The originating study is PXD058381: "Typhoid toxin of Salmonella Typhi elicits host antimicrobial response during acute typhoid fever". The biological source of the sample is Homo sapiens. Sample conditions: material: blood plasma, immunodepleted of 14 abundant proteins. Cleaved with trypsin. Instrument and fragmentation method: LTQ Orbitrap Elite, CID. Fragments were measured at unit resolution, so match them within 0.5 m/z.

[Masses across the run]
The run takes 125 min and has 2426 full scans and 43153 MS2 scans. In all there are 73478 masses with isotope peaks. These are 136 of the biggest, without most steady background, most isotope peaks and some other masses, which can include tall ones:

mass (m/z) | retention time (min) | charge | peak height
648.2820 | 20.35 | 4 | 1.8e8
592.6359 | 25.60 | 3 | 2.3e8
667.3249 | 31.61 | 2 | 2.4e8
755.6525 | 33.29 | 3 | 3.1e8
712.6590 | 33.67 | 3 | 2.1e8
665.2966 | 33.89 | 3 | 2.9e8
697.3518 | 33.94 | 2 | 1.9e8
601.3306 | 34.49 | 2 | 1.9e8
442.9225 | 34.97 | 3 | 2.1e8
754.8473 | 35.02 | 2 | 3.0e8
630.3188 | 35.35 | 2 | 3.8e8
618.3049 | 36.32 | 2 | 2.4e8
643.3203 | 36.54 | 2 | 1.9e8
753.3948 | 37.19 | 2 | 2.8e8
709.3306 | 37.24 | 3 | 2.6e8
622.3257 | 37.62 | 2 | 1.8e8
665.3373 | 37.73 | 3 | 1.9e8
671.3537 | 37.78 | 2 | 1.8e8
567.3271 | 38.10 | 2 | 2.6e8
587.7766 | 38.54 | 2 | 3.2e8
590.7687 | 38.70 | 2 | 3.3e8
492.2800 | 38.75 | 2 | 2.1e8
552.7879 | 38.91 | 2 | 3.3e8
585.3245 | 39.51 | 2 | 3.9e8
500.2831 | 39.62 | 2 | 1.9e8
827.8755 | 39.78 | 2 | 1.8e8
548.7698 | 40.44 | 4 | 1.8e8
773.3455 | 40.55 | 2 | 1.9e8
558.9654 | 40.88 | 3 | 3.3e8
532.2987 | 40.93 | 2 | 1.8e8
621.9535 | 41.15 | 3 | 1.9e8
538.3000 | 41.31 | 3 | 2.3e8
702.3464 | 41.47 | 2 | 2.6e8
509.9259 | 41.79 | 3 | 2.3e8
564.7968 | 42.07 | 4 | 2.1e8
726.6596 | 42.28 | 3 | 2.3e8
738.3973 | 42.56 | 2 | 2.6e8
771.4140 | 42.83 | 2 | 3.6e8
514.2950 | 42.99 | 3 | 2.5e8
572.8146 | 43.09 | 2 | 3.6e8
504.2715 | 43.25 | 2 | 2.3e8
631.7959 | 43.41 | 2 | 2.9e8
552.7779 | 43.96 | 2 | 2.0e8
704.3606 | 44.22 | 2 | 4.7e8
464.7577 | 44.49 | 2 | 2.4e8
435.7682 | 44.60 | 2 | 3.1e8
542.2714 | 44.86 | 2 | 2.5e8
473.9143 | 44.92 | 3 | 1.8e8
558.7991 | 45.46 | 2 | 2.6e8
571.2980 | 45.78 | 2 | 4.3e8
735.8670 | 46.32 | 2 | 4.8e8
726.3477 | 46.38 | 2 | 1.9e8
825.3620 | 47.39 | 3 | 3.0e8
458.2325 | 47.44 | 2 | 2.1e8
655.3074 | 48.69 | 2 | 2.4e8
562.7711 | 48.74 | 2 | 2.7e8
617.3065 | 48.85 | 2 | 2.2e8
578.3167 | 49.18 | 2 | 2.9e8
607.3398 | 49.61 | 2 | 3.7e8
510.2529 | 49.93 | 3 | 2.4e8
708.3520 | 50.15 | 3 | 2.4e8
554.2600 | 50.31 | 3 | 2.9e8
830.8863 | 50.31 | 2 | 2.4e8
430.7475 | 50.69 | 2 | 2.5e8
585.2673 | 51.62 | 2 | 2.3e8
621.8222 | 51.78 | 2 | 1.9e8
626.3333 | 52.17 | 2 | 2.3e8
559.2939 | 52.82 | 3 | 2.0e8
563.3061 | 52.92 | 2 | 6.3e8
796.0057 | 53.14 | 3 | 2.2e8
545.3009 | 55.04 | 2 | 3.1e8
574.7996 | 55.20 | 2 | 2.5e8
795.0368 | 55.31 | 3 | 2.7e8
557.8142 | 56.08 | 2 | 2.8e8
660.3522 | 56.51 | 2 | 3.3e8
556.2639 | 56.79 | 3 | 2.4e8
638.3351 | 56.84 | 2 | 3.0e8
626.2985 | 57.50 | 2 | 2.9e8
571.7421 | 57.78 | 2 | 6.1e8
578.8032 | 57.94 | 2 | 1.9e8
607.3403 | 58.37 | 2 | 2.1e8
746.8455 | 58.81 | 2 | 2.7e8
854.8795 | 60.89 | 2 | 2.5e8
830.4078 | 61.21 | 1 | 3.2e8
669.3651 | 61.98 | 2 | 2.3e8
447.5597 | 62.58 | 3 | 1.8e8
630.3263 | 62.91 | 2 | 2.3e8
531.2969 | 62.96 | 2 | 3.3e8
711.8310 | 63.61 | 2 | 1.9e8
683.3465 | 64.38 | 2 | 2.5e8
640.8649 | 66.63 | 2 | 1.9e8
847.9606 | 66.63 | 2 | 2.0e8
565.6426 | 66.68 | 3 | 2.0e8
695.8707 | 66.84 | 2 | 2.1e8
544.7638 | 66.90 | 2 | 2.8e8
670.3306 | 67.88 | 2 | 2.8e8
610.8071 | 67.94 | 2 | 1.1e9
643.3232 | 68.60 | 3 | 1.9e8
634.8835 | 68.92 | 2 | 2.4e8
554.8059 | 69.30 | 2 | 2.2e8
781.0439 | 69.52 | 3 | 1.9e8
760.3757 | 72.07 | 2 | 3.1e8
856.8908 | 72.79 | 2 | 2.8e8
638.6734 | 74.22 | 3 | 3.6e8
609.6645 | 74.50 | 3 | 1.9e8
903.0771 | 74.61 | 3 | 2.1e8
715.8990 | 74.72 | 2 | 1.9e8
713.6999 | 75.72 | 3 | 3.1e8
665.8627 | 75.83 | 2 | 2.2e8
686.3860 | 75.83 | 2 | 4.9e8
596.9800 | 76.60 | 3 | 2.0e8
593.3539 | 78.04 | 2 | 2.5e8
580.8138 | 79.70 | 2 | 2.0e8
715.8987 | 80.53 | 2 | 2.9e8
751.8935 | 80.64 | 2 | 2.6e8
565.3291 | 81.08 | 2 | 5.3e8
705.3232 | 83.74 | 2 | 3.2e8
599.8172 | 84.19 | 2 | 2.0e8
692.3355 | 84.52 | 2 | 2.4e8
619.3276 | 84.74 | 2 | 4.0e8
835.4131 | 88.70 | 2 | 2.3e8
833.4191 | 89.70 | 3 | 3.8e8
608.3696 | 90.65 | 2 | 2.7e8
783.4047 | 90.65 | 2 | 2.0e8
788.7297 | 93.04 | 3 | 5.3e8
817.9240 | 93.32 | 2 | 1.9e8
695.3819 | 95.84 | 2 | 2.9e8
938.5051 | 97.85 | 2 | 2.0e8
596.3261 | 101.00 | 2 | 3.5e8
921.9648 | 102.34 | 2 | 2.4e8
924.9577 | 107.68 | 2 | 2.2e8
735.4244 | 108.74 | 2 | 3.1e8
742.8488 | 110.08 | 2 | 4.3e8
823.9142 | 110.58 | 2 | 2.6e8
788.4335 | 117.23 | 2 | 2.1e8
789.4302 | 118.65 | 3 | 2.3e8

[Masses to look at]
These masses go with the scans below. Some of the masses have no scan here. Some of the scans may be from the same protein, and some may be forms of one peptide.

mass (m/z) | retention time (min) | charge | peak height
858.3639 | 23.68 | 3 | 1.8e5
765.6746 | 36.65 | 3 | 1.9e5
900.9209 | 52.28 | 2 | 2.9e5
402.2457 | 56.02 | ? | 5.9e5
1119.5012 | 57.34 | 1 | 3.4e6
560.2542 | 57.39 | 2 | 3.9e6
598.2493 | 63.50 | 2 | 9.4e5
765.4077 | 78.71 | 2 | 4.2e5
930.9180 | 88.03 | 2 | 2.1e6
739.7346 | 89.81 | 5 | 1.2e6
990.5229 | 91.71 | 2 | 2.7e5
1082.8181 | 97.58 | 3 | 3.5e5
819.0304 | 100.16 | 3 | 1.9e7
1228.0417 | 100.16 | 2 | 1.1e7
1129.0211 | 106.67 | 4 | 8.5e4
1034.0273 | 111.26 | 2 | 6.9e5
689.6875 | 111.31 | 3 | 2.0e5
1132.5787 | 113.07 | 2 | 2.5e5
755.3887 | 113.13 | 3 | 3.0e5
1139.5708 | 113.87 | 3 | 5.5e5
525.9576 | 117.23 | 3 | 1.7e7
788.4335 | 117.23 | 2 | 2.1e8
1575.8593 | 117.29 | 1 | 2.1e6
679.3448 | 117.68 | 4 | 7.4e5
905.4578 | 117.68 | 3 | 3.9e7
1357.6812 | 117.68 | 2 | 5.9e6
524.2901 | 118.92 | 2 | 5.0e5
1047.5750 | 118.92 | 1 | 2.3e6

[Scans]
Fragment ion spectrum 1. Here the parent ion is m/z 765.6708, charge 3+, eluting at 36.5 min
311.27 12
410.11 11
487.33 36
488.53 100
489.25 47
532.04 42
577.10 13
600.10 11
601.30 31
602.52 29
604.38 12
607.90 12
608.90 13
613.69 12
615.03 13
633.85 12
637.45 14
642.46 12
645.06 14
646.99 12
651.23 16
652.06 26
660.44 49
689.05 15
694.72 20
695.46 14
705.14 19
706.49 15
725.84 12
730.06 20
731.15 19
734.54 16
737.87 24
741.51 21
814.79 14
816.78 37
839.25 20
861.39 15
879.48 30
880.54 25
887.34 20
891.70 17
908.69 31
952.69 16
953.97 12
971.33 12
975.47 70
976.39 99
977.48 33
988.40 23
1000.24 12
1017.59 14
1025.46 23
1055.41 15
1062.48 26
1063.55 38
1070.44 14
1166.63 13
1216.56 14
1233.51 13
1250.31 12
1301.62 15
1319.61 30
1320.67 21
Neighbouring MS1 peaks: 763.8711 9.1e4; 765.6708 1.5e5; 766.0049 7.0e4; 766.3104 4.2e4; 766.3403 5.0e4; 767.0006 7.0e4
Peptide call: FNKN[Deamidated]NEGTYYSPN[Deamidated]YNPQSR
How sure: 20%
Other candidates: FNKNN[Deamidated]EGTYYSPN[Deamidated]YNPQSR - 15%; FN[Deamidated]KNNEGTYYSPN[Deamidated]YNPQSR - 15%; FNKN[Deamidated]NEGTYYSPNYN[Deamidated]PQSR - 15%
Peak identities under the best match: y4 487.33, y9^2 532.04, y5 601.30, b10-H2O^2 607.90, y10^2 613.69, b11^2 660.44, y11^2 695.46, y7-H2O 861.39, y7 879.48, y8 976.39, y8 13C 977.48, b17^2 or y17^2 1017.59, y9 1063.55, b11-H2O 1301.62, b11 1319.61, b11 13C 1320.67

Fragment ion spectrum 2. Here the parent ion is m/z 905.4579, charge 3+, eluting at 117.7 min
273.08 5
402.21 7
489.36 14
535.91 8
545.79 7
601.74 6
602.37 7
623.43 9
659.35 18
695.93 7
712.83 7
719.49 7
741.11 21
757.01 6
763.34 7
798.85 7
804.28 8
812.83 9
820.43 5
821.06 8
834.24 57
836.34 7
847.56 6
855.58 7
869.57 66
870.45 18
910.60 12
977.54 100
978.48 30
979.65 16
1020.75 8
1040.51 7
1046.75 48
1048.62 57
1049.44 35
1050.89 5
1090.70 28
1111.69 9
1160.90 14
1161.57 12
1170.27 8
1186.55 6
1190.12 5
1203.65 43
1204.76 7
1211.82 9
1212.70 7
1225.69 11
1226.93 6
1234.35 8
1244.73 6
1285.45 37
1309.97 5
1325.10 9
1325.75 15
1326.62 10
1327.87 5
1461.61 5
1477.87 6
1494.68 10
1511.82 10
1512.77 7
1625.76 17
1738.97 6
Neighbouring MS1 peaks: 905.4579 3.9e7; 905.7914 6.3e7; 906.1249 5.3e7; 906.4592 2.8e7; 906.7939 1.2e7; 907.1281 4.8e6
Peptide call: HYYIAAEEIIWNYAPSGIDIFTK
How sure: 99%
Other candidates: -
Peak identities: b8^2 or y9^2 489.36, b9^2 545.79, b10^2 602.37, y5 623.43, y14^2 812.83, a7 820.43, b13^2 834.24, y15^2 or b14^2 869.57, b8 or y9 977.54, b18^2 1046.75, y10 1048.62, y10 13C 1049.44, b9 1090.70, b20^2 1160.90, b10 1203.65, b10 13C 1204.76, y11 1211.82, y11 13C 1212.70, b21^2 1234.35, y12 1325.75, y12 13C 1326.62, y13 1511.82, y13 13C 1512.77

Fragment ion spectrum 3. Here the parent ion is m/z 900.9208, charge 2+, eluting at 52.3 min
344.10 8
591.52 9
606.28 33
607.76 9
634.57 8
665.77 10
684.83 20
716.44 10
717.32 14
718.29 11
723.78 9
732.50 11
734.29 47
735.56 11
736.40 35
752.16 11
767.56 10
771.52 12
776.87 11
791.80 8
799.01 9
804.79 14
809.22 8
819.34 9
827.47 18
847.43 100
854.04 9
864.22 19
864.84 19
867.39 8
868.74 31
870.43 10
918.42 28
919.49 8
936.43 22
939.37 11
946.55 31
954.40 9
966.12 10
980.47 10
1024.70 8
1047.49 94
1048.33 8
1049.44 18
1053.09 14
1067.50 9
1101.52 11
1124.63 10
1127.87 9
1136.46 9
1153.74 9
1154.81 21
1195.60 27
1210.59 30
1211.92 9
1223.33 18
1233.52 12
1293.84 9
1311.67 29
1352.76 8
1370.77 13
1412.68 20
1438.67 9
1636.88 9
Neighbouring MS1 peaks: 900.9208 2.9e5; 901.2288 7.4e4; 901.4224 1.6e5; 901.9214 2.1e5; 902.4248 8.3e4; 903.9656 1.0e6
Peptide call: AGMETTYTVLQNEDTK
How sure: 99%
Other candidates: -
Peak identities: y5 606.28, y6-NH3 717.32, y6 734.29, b7-H2O 736.40, y13^2 771.52, y7 847.43, b9-H2O 936.43, y8 946.55, b9 954.40, y9 1047.49, y9 13C 1048.33, b10-H2O 1049.44, b10 1067.50, b11 1195.60, y10 1210.59, y11 1311.67, y12 1412.68, b13 1438.67

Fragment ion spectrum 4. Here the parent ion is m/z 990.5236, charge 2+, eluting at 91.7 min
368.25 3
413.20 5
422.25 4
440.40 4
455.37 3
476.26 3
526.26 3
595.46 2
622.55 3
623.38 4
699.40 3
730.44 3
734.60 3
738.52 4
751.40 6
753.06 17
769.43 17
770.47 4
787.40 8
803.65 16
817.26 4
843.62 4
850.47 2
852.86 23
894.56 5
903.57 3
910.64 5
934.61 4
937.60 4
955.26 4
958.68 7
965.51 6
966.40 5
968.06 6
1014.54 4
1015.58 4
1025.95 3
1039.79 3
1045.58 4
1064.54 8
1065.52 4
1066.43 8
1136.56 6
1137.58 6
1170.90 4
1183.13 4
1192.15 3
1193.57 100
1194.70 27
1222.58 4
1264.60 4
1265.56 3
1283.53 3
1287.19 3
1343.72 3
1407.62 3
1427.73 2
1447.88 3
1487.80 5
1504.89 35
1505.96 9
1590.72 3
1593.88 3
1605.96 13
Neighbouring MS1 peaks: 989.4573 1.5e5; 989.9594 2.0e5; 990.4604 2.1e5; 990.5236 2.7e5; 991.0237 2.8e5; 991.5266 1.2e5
Peptide call: SSTVTPTLPGETLTYVWK
How sure: 99%
Other candidates: -
Peak identities: b5 476.26, y4 595.46, y13^2 753.06, b8-H2O 769.43, b8-H2O 13C 770.47, b8 787.40, y14^2 803.65, y15^2 852.86, y16^2 903.57, y7 910.64, y8 1039.79, y10 1193.57, y10 13C 1194.70, y13-NH3 1487.80, y13 1504.89, y13 13C 1505.96, y14 1605.96

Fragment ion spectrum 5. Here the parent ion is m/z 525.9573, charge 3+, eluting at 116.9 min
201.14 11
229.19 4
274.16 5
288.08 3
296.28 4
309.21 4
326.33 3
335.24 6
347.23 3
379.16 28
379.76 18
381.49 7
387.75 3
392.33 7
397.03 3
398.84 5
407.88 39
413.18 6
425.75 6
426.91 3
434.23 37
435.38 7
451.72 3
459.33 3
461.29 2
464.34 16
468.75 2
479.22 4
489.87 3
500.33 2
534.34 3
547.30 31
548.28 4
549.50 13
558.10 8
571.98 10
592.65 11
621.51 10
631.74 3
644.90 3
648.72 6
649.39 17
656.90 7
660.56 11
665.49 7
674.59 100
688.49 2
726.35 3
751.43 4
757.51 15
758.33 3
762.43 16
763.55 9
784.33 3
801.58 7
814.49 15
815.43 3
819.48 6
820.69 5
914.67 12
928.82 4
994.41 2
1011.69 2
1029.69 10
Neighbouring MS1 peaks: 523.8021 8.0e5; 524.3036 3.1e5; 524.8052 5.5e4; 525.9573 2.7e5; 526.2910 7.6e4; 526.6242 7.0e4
Peptide call: DLYSGLIGPLIVC[Carbamidomethyl]R
How sure: 99%
Other candidates: -
Peak identities: a2 201.14, b2 229.19, y2 335.24, y6^2 379.16, b3 392.33, y7^2 407.88, y3 434.23, y3 13C 435.38, b4-H2O 461.29, y8^2 464.34, b4 479.22, y4 547.30, y4 13C 548.28, y10^2 549.50, b11^2 571.98, b12^2 621.51, b6 649.39, y5 660.56, y12^2 674.59, y6 757.51, y6 13C 758.33, b7 762.43, b7 13C 763.55, y7 814.49, y7 13C 815.43, b8 819.48, b10 1029.69

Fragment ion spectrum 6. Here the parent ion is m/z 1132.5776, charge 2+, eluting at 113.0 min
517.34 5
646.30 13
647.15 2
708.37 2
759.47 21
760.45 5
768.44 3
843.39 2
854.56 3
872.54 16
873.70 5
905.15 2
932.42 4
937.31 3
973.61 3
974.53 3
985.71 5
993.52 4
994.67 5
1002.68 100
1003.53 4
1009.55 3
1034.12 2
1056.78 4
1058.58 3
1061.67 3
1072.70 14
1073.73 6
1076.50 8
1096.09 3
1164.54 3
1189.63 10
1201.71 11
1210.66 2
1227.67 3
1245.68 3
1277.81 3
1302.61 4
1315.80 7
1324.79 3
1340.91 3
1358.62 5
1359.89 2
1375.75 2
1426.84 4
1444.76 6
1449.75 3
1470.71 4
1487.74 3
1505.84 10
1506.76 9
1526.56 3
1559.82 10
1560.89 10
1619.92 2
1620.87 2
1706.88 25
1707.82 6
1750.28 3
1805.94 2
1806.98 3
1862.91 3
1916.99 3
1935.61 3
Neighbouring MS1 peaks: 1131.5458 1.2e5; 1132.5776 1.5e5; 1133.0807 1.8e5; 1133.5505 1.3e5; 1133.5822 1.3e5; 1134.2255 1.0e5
Peptide call: LFPTVFDENESLLLEDNIR
How sure: 99%
Other candidates: -
Peak identities: y4 517.34, y5 646.30, y5 13C 647.15, y6 759.47, y6 13C 760.45, y7-H2O 854.56, y7 872.54, y7 13C 873.70, y8 985.71, y17^2 1002.68, y9 1072.70, y9 13C 1073.73, y18^2 1076.50, y10 1201.71, y11 1315.80, b12-NH3 1375.75, y12-H2O 1426.84, y12 1444.76, b13-H2O 1487.74, b13 1505.84, b13 13C 1506.76, y13 1559.82, y13 13C 1560.89, y14 1706.88, y14 13C 1707.82, y15 1805.94, y15 13C 1806.98, b16 1862.91

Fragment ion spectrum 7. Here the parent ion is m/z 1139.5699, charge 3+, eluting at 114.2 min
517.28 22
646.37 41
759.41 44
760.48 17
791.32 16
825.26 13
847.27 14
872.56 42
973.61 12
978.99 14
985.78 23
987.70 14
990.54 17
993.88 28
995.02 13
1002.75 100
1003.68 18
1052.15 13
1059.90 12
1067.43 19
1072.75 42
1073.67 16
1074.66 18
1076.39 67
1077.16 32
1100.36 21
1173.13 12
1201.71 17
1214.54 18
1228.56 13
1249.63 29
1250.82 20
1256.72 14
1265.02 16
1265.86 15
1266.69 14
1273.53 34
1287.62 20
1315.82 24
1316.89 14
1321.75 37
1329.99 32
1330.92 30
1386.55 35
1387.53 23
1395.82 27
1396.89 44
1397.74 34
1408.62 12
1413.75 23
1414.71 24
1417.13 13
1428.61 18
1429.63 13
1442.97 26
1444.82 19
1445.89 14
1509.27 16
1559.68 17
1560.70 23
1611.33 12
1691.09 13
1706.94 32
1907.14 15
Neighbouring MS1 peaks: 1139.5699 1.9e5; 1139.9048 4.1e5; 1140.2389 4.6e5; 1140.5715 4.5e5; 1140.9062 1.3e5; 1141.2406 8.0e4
Against scan 6, the neutral mass is about 1152.55 Da heavier. Shared peaks include scan 6's y8, y9, y10, y11, y12, y14, y17^2 and y18^2.
Peptide call: QKDVDKEFYLFPTVFDENESLLLEDNIR
How sure: 99%
Other candidates: -
Peak identities: y4 517.28, y5 646.37, y6 759.41, y6 13C 760.48, b14-H2O^2 847.27, y7 872.56, b8-NH3 973.61, y8 985.78, b8 990.54, y17^2 1002.75, y9 1072.75, y9 13C 1073.67, y18^2 1076.39, b19^2 1173.13, y10 1201.71, y20^2 1214.54, b10-NH3 1249.63, b10-NH3 13C 1250.82, b21^2 1273.53, y21^2 1287.62, y11 1315.82, y11 13C 1316.89, b22^2 1329.99, b23^2 1386.55, b11-H2O 1395.82, b11 1413.75, b11 13C 1414.71, y12 1444.82, y12 13C 1445.89, y14 1706.94, y16 1907.14

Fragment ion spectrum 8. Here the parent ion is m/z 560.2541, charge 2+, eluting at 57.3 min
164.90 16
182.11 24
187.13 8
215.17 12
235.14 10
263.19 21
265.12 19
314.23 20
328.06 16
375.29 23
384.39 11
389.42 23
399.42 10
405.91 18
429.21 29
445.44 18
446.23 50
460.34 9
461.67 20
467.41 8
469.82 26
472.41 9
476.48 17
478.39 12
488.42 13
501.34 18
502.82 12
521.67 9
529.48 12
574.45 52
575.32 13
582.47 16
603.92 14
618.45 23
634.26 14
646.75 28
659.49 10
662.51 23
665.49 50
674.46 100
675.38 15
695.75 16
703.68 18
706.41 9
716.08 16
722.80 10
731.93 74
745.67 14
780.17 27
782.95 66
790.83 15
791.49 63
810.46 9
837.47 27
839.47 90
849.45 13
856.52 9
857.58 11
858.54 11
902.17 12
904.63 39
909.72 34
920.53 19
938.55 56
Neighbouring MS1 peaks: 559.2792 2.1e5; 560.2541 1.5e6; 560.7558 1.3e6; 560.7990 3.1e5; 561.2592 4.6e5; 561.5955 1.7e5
Peptide call: VYPGEQYTY
How sure: 99%
Other candidates: -
Peak identities: y1 182.11, a2 235.14, b2 263.19, y3 446.23, y4 574.45, y4 13C 575.32, b6 674.46, b6 13C 675.38, b7 837.47, y7 857.58, b8-H2O 920.53, b8 938.55

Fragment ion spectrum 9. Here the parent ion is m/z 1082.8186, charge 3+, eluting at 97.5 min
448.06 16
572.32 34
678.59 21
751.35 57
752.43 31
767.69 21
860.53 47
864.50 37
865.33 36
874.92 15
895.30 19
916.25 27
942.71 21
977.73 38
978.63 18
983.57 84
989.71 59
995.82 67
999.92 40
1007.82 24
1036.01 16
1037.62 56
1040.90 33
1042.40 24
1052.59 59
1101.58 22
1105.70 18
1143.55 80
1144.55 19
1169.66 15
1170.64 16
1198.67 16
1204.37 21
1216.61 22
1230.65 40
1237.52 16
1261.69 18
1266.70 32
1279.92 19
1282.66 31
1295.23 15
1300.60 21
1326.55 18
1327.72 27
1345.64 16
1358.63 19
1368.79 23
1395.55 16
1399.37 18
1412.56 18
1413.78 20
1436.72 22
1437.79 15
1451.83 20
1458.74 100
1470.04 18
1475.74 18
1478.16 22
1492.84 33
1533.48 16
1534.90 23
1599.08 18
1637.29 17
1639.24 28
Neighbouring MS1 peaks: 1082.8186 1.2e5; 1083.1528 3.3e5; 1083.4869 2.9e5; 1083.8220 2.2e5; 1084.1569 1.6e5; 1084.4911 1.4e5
Peptide call: VYPGEQYTYMLLATEEQSPGEGD[Dehydrated]GNC[Carbamidomethyl]VTR
How sure: 25%
Other candidates: VYPGEQYTYMLLATEEQSPGEGDGNC[Carbamidomethyl]VT[Dehydrated]R - 10%
Peak identities under the best match: y11^2 572.32, y8 860.53, y17^2 895.30, y18-H2O^2 942.71, y9 989.71, b18^2 1052.59, b9 1101.58, y11 1143.55, y11 13C 1144.55, y12 1230.65, b11-H2O 1327.72, b11 1345.64, y13 1358.63, b26^2 1436.72, b12 1458.74, y27^2 1492.84

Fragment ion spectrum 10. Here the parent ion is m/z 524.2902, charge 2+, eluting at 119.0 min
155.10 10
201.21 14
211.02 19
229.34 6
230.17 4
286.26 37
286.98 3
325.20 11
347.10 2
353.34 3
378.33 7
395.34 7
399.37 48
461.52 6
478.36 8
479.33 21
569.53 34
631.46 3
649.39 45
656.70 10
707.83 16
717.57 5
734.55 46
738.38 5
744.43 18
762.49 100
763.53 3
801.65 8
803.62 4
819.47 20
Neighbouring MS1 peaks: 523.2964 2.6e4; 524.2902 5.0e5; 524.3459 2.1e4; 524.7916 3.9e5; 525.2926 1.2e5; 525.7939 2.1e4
Against scan 5, this peptide measures about 528.28 Da lighter. The peaks in common include that scan's b4, b6 and b7. Moved by the same mass: scan 5's y7 to 286.26 (y3 here).
Peptide call: DLYSGLIGPL
How sure: 99%
Other candidates: -
Peak identities: a2 201.21, b2-H2O or y2-H2O 211.02, y3 286.26, y4 399.37, b4 479.33, y6 569.53, b6-H2O 631.46, b6 649.39, y7 656.70, b7-H2O 744.43, b7 762.49, b7 13C 763.53, y8 or b8 819.47

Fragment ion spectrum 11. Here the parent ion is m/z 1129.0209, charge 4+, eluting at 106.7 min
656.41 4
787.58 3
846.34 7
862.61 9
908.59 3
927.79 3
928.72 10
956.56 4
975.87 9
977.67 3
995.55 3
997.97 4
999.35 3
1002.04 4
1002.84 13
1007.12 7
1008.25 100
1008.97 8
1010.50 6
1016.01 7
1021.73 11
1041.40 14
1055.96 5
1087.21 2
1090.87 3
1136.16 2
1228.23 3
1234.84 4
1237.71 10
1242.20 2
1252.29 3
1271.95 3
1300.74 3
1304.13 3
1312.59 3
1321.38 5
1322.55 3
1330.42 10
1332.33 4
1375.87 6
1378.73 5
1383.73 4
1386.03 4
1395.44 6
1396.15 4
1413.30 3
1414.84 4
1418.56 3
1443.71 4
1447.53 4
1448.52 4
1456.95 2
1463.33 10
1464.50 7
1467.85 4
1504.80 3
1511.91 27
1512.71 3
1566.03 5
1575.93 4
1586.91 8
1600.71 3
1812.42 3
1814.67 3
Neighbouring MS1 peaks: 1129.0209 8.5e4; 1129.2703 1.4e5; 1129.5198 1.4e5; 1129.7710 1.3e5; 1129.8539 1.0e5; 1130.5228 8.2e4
Peptide call: [Formyl]-RDTANLFPQTSLTLHMWPDTEGTFNVEC[Carbamidomethyl]LTTDHYTGGMK
How sure: 35%
Other candidates: -
Peak identities: y6 656.41, b7 846.34, b15^2 862.61, y26-H2O^3 1008.25, b21^2 1242.20, y23^2 1330.42, y12 1383.73, y26-H2O^2 1511.91, b14 1586.91

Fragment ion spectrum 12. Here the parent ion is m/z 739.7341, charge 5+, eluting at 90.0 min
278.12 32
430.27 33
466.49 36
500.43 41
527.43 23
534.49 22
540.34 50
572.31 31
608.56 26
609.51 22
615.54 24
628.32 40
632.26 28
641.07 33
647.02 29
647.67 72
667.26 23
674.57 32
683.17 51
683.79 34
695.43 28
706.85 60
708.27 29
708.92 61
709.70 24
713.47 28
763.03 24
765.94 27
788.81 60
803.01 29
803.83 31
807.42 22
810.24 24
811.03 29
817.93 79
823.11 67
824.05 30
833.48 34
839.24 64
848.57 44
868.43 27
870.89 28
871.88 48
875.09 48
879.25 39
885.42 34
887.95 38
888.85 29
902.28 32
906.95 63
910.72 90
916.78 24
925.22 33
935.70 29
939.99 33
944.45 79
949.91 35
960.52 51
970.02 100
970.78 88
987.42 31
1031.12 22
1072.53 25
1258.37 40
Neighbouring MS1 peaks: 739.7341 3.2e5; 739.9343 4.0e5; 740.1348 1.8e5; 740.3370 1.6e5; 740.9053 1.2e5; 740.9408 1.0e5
Peptide call: none found

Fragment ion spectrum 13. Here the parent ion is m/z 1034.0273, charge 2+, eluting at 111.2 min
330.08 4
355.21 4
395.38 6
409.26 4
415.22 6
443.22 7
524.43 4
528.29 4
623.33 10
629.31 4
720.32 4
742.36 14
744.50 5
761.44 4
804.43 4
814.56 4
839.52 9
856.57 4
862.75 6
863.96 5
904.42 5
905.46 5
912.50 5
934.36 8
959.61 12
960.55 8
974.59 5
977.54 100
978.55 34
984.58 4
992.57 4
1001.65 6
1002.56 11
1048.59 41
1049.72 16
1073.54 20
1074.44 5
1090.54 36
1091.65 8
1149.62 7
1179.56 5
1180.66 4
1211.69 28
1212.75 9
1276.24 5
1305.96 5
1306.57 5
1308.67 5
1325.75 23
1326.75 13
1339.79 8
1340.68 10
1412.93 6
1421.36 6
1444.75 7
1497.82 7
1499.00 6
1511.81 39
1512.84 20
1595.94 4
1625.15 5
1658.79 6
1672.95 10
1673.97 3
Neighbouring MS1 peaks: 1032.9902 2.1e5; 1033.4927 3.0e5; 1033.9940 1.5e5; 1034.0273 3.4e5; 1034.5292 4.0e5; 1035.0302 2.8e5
Relative to scan 2, the neutral mass is about 647.31 Da lighter. Recurring here: scan 2's y5, y10, y11, y12 and y13. Shifted by that mass: scan 2's b9 to 443.22 (b4 here).
Peptide call: AEEIIWNYAPSGIDIFTK
How sure: 99%
Other candidates: -
Peak identities: b3 330.08, y3 395.38, a4 415.22, b4 443.22, a5 528.29, y5 623.33, b6 742.36, b7-NH3 839.52, b7 856.57, y9-H2O 959.61, y9 977.54, y9 13C 978.55, b8-NH3 1002.56, y10 1048.59, y10 13C 1049.72, b9-NH3 1073.54, b9-NH3 13C 1074.44, b9 1090.54, b9 13C 1091.65, y11 1211.69, y11 13C 1212.75, y12-NH3 1308.67, y12 1325.75, y12 13C 1326.75, b13 1444.75, y13 1511.81, y13 13C 1512.84, b15 1672.95, b15 13C 1673.97

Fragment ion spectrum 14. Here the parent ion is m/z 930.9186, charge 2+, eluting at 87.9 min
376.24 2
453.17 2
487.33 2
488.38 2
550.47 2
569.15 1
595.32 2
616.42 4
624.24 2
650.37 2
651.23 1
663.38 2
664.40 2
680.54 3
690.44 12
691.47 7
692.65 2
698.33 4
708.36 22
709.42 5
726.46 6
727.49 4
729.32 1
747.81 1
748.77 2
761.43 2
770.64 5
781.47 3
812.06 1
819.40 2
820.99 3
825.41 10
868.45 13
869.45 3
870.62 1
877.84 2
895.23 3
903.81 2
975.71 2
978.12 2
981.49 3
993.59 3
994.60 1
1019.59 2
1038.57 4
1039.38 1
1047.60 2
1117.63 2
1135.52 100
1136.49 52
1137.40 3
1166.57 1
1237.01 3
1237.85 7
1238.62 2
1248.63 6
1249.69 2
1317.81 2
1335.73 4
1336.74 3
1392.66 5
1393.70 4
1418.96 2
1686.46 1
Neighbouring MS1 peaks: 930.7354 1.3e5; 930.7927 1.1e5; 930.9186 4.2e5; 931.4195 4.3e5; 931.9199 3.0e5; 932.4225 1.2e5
Peptide call: GYTFGSLPGLSMC[Carbamidomethyl]AEDR
How sure: 99%
Other candidates: -
Peak identities: y5 650.37, a7 698.33, b7-H2O 708.36, b7 726.46, b7 13C 727.49, y14^2 770.64, y6 781.47, y15^2 820.99, y7 868.45, y7 13C 869.45, b10-H2O 975.71, y8 981.49, b10 993.59, b10 13C 994.60, y9 1038.57, y9 13C 1039.38, y10 1135.52, y10 13C 1136.49, y11 1248.63, y11 13C 1249.69, y12 1335.73, y12 13C 1336.74, y13 1392.66, y13 13C 1393.70

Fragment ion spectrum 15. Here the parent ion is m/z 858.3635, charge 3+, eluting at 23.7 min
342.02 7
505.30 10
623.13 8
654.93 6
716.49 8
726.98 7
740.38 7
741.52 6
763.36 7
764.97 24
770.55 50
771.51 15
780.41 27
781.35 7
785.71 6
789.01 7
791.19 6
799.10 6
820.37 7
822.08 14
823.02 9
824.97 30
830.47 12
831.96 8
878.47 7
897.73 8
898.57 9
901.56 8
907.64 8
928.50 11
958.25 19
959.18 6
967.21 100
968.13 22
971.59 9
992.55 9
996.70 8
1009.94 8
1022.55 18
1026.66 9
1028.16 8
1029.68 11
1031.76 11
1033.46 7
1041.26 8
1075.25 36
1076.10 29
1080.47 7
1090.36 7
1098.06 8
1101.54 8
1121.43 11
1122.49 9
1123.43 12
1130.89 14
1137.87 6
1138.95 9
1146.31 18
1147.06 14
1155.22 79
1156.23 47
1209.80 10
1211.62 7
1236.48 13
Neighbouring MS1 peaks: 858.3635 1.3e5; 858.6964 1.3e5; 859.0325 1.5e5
Peptide call: TYC[Carbamidomethyl]SEPEKVDKDN[Ammonia-loss]EDFQESNR
How sure: 55%
Other candidates: TYC[Carbamidomethyl]SEPEKVDKDNEDFQ[Ammonia-loss]ESNR - 10%; TYC[Carbamidomethyl]SEPEKVDKDNEDFQESN[Ammonia-loss]R - 10%
Peak identities under the best match: y4 505.30, b12^2 726.98, y12^2 740.38, y6-NH3 763.36, y19^3 770.55, y6 780.41, y6 13C 781.35, y20^3 824.97, y7-NH3 878.47, b15^2 897.73, y16^2 967.21, y17-H2O^2 1022.55, y17^2 1031.76, y18^2 1075.25, y9 1121.43, y9 13C 1122.49, y19^2 1155.22, y10 or y20^2 1236.48

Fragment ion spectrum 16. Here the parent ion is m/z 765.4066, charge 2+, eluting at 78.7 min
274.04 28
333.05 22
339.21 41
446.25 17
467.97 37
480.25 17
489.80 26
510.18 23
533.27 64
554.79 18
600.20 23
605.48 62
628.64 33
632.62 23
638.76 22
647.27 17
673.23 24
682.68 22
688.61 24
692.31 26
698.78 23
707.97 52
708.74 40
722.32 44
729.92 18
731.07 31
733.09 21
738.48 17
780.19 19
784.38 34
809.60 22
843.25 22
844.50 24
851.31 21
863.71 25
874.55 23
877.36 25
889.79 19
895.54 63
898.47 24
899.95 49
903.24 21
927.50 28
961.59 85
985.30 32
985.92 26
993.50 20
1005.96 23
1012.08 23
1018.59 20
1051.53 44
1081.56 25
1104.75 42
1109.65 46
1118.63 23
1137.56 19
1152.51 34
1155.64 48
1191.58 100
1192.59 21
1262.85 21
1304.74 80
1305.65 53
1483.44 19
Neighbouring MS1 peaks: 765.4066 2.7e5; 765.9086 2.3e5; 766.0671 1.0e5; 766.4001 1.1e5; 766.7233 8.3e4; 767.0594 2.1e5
Peptide call: PQLSTEELVSLGEK
How sure: 99%
Other candidates: -
Peak identities: y3 333.05, b3 339.21, y4 446.25, b5-NH3 510.18, y5 533.27, y8 874.55, b8 898.47, y10 1104.75, y11 1191.58, y11 13C 1192.59, y12 1304.74, y12 13C 1305.65

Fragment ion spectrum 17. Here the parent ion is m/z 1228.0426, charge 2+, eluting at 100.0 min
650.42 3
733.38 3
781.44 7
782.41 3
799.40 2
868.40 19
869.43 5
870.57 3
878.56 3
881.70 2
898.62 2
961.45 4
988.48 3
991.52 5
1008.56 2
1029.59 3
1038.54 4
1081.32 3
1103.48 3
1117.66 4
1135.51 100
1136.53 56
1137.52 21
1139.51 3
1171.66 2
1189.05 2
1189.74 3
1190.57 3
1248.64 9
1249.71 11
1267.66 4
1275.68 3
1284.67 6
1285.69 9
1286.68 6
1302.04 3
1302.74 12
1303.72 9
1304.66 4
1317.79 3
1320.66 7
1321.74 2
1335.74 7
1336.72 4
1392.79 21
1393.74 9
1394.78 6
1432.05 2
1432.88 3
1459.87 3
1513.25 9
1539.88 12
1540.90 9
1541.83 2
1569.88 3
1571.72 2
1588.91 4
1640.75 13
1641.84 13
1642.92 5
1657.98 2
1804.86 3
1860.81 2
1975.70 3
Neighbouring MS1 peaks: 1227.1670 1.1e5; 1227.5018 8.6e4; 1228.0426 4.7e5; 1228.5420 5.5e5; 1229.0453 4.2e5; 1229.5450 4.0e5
Compared with scan 14, the neutral mass is about 594.25 Da heavier. Recurring here: that scan's y5, y6, y7, y9, y10, y11, y12 and y13. Shifted by that mass: that scan's b7 to 1320.66 (b12 here).
Peptide call: MYSVNGYTFGSLPGLSMC[Carbamidomethyl]AEDR
How sure: 99%
Other candidates: -
Peak identities: y5 650.42, y6 781.44, y6 13C 782.41, y7 868.40, y7 13C 869.43, b8-H2O 898.62, y9 1038.54, b10-NH3 1103.48, y10-H2O 1117.66, y10 1135.51, y10 13C 1136.53, b11-NH3 1190.57, y11 1248.64, b12-H2O 1302.74, y12-H2O 1317.79, b12 1320.66, b12 13C 1321.74, y12 1335.74, y12 13C 1336.72, y13 1392.79, y13 13C 1393.74, y14 1539.88, y14 13C 1540.90, b15-H2O 1569.88, y15 1640.75, y15 13C 1641.84, y17 1860.81

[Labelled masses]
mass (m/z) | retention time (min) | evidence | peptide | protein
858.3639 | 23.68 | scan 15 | TYC[Carbamidomethyl]SEPEKVDKDN[Ammonia-loss]EDFQESNR (uncertain) | CP, if the peptide is right
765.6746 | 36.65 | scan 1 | FNKN[Deamidated]NEGTYYSPN[Deamidated]YNPQSR (only a guess) | CP, if the peptide is right
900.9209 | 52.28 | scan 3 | AGMETTYTVLQNEDTK | CP
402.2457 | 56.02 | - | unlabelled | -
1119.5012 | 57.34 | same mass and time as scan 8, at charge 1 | VYPGEQYTY | CP
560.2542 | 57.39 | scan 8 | VYPGEQYTY | CP
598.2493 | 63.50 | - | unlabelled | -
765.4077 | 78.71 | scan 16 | PQLSTEELVSLGEK | AFM
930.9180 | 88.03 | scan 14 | GYTFGSLPGLSMC[Carbamidomethyl]AEDR | CP
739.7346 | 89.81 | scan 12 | unlabelled | -
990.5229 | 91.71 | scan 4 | SSTVTPTLPGETLTYVWK | CP
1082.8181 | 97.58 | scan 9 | VYPGEQYTYMLLATEEQSPGEGD[Dehydrated]GNC[Carbamidomethyl]VTR (only a guess) | CP, if the peptide is right
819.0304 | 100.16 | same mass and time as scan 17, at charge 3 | MYSVNGYTFGSLPGLSMC[Carbamidomethyl]AEDR | CP
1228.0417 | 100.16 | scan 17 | MYSVNGYTFGSLPGLSMC[Carbamidomethyl]AEDR | CP
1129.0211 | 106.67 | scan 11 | [Formyl]-RDTANLFPQTSLTLHMWPDTEGTFNVEC[Carbamidomethyl]LTTDHYTGGMK (only a guess) | CP, if the peptide is right
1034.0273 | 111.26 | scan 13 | AEEIIWNYAPSGIDIFTK | CP
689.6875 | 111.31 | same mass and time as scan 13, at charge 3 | AEEIIWNYAPSGIDIFTK | CP
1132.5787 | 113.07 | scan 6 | LFPTVFDENESLLLEDNIR | CP
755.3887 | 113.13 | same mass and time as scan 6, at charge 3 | LFPTVFDENESLLLEDNIR | CP
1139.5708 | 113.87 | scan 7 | QKDVDKEFYLFPTVFDENESLLLEDNIR | CP
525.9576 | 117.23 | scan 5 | DLYSGLIGPLIVC[Carbamidomethyl]R | CP
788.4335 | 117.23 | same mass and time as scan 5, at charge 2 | DLYSGLIGPLIVC[Carbamidomethyl]R | CP
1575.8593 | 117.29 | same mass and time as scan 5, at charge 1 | DLYSGLIGPLIVC[Carbamidomethyl]R | CP
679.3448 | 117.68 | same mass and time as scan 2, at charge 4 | HYYIAAEEIIWNYAPSGIDIFTK | CP
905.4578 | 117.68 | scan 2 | HYYIAAEEIIWNYAPSGIDIFTK | CP
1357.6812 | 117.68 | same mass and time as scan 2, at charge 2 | HYYIAAEEIIWNYAPSGIDIFTK | CP
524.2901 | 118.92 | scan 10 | DLYSGLIGPL | CP
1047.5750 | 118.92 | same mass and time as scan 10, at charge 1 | DLYSGLIGPL | CP

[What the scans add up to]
- Scans 2, 3, 4, 5, 6, 7, 8, 10, 13, 14 and 17: 11 peptides of Ceruloplasmin (CP, P00450). These scans cover residues 149-157, 259-280, 373-395, 571-598, 843-860, 888-901 and 1048-1063 of its 1065 residues. Scans 1, 9, 11 and 15 may belong here too.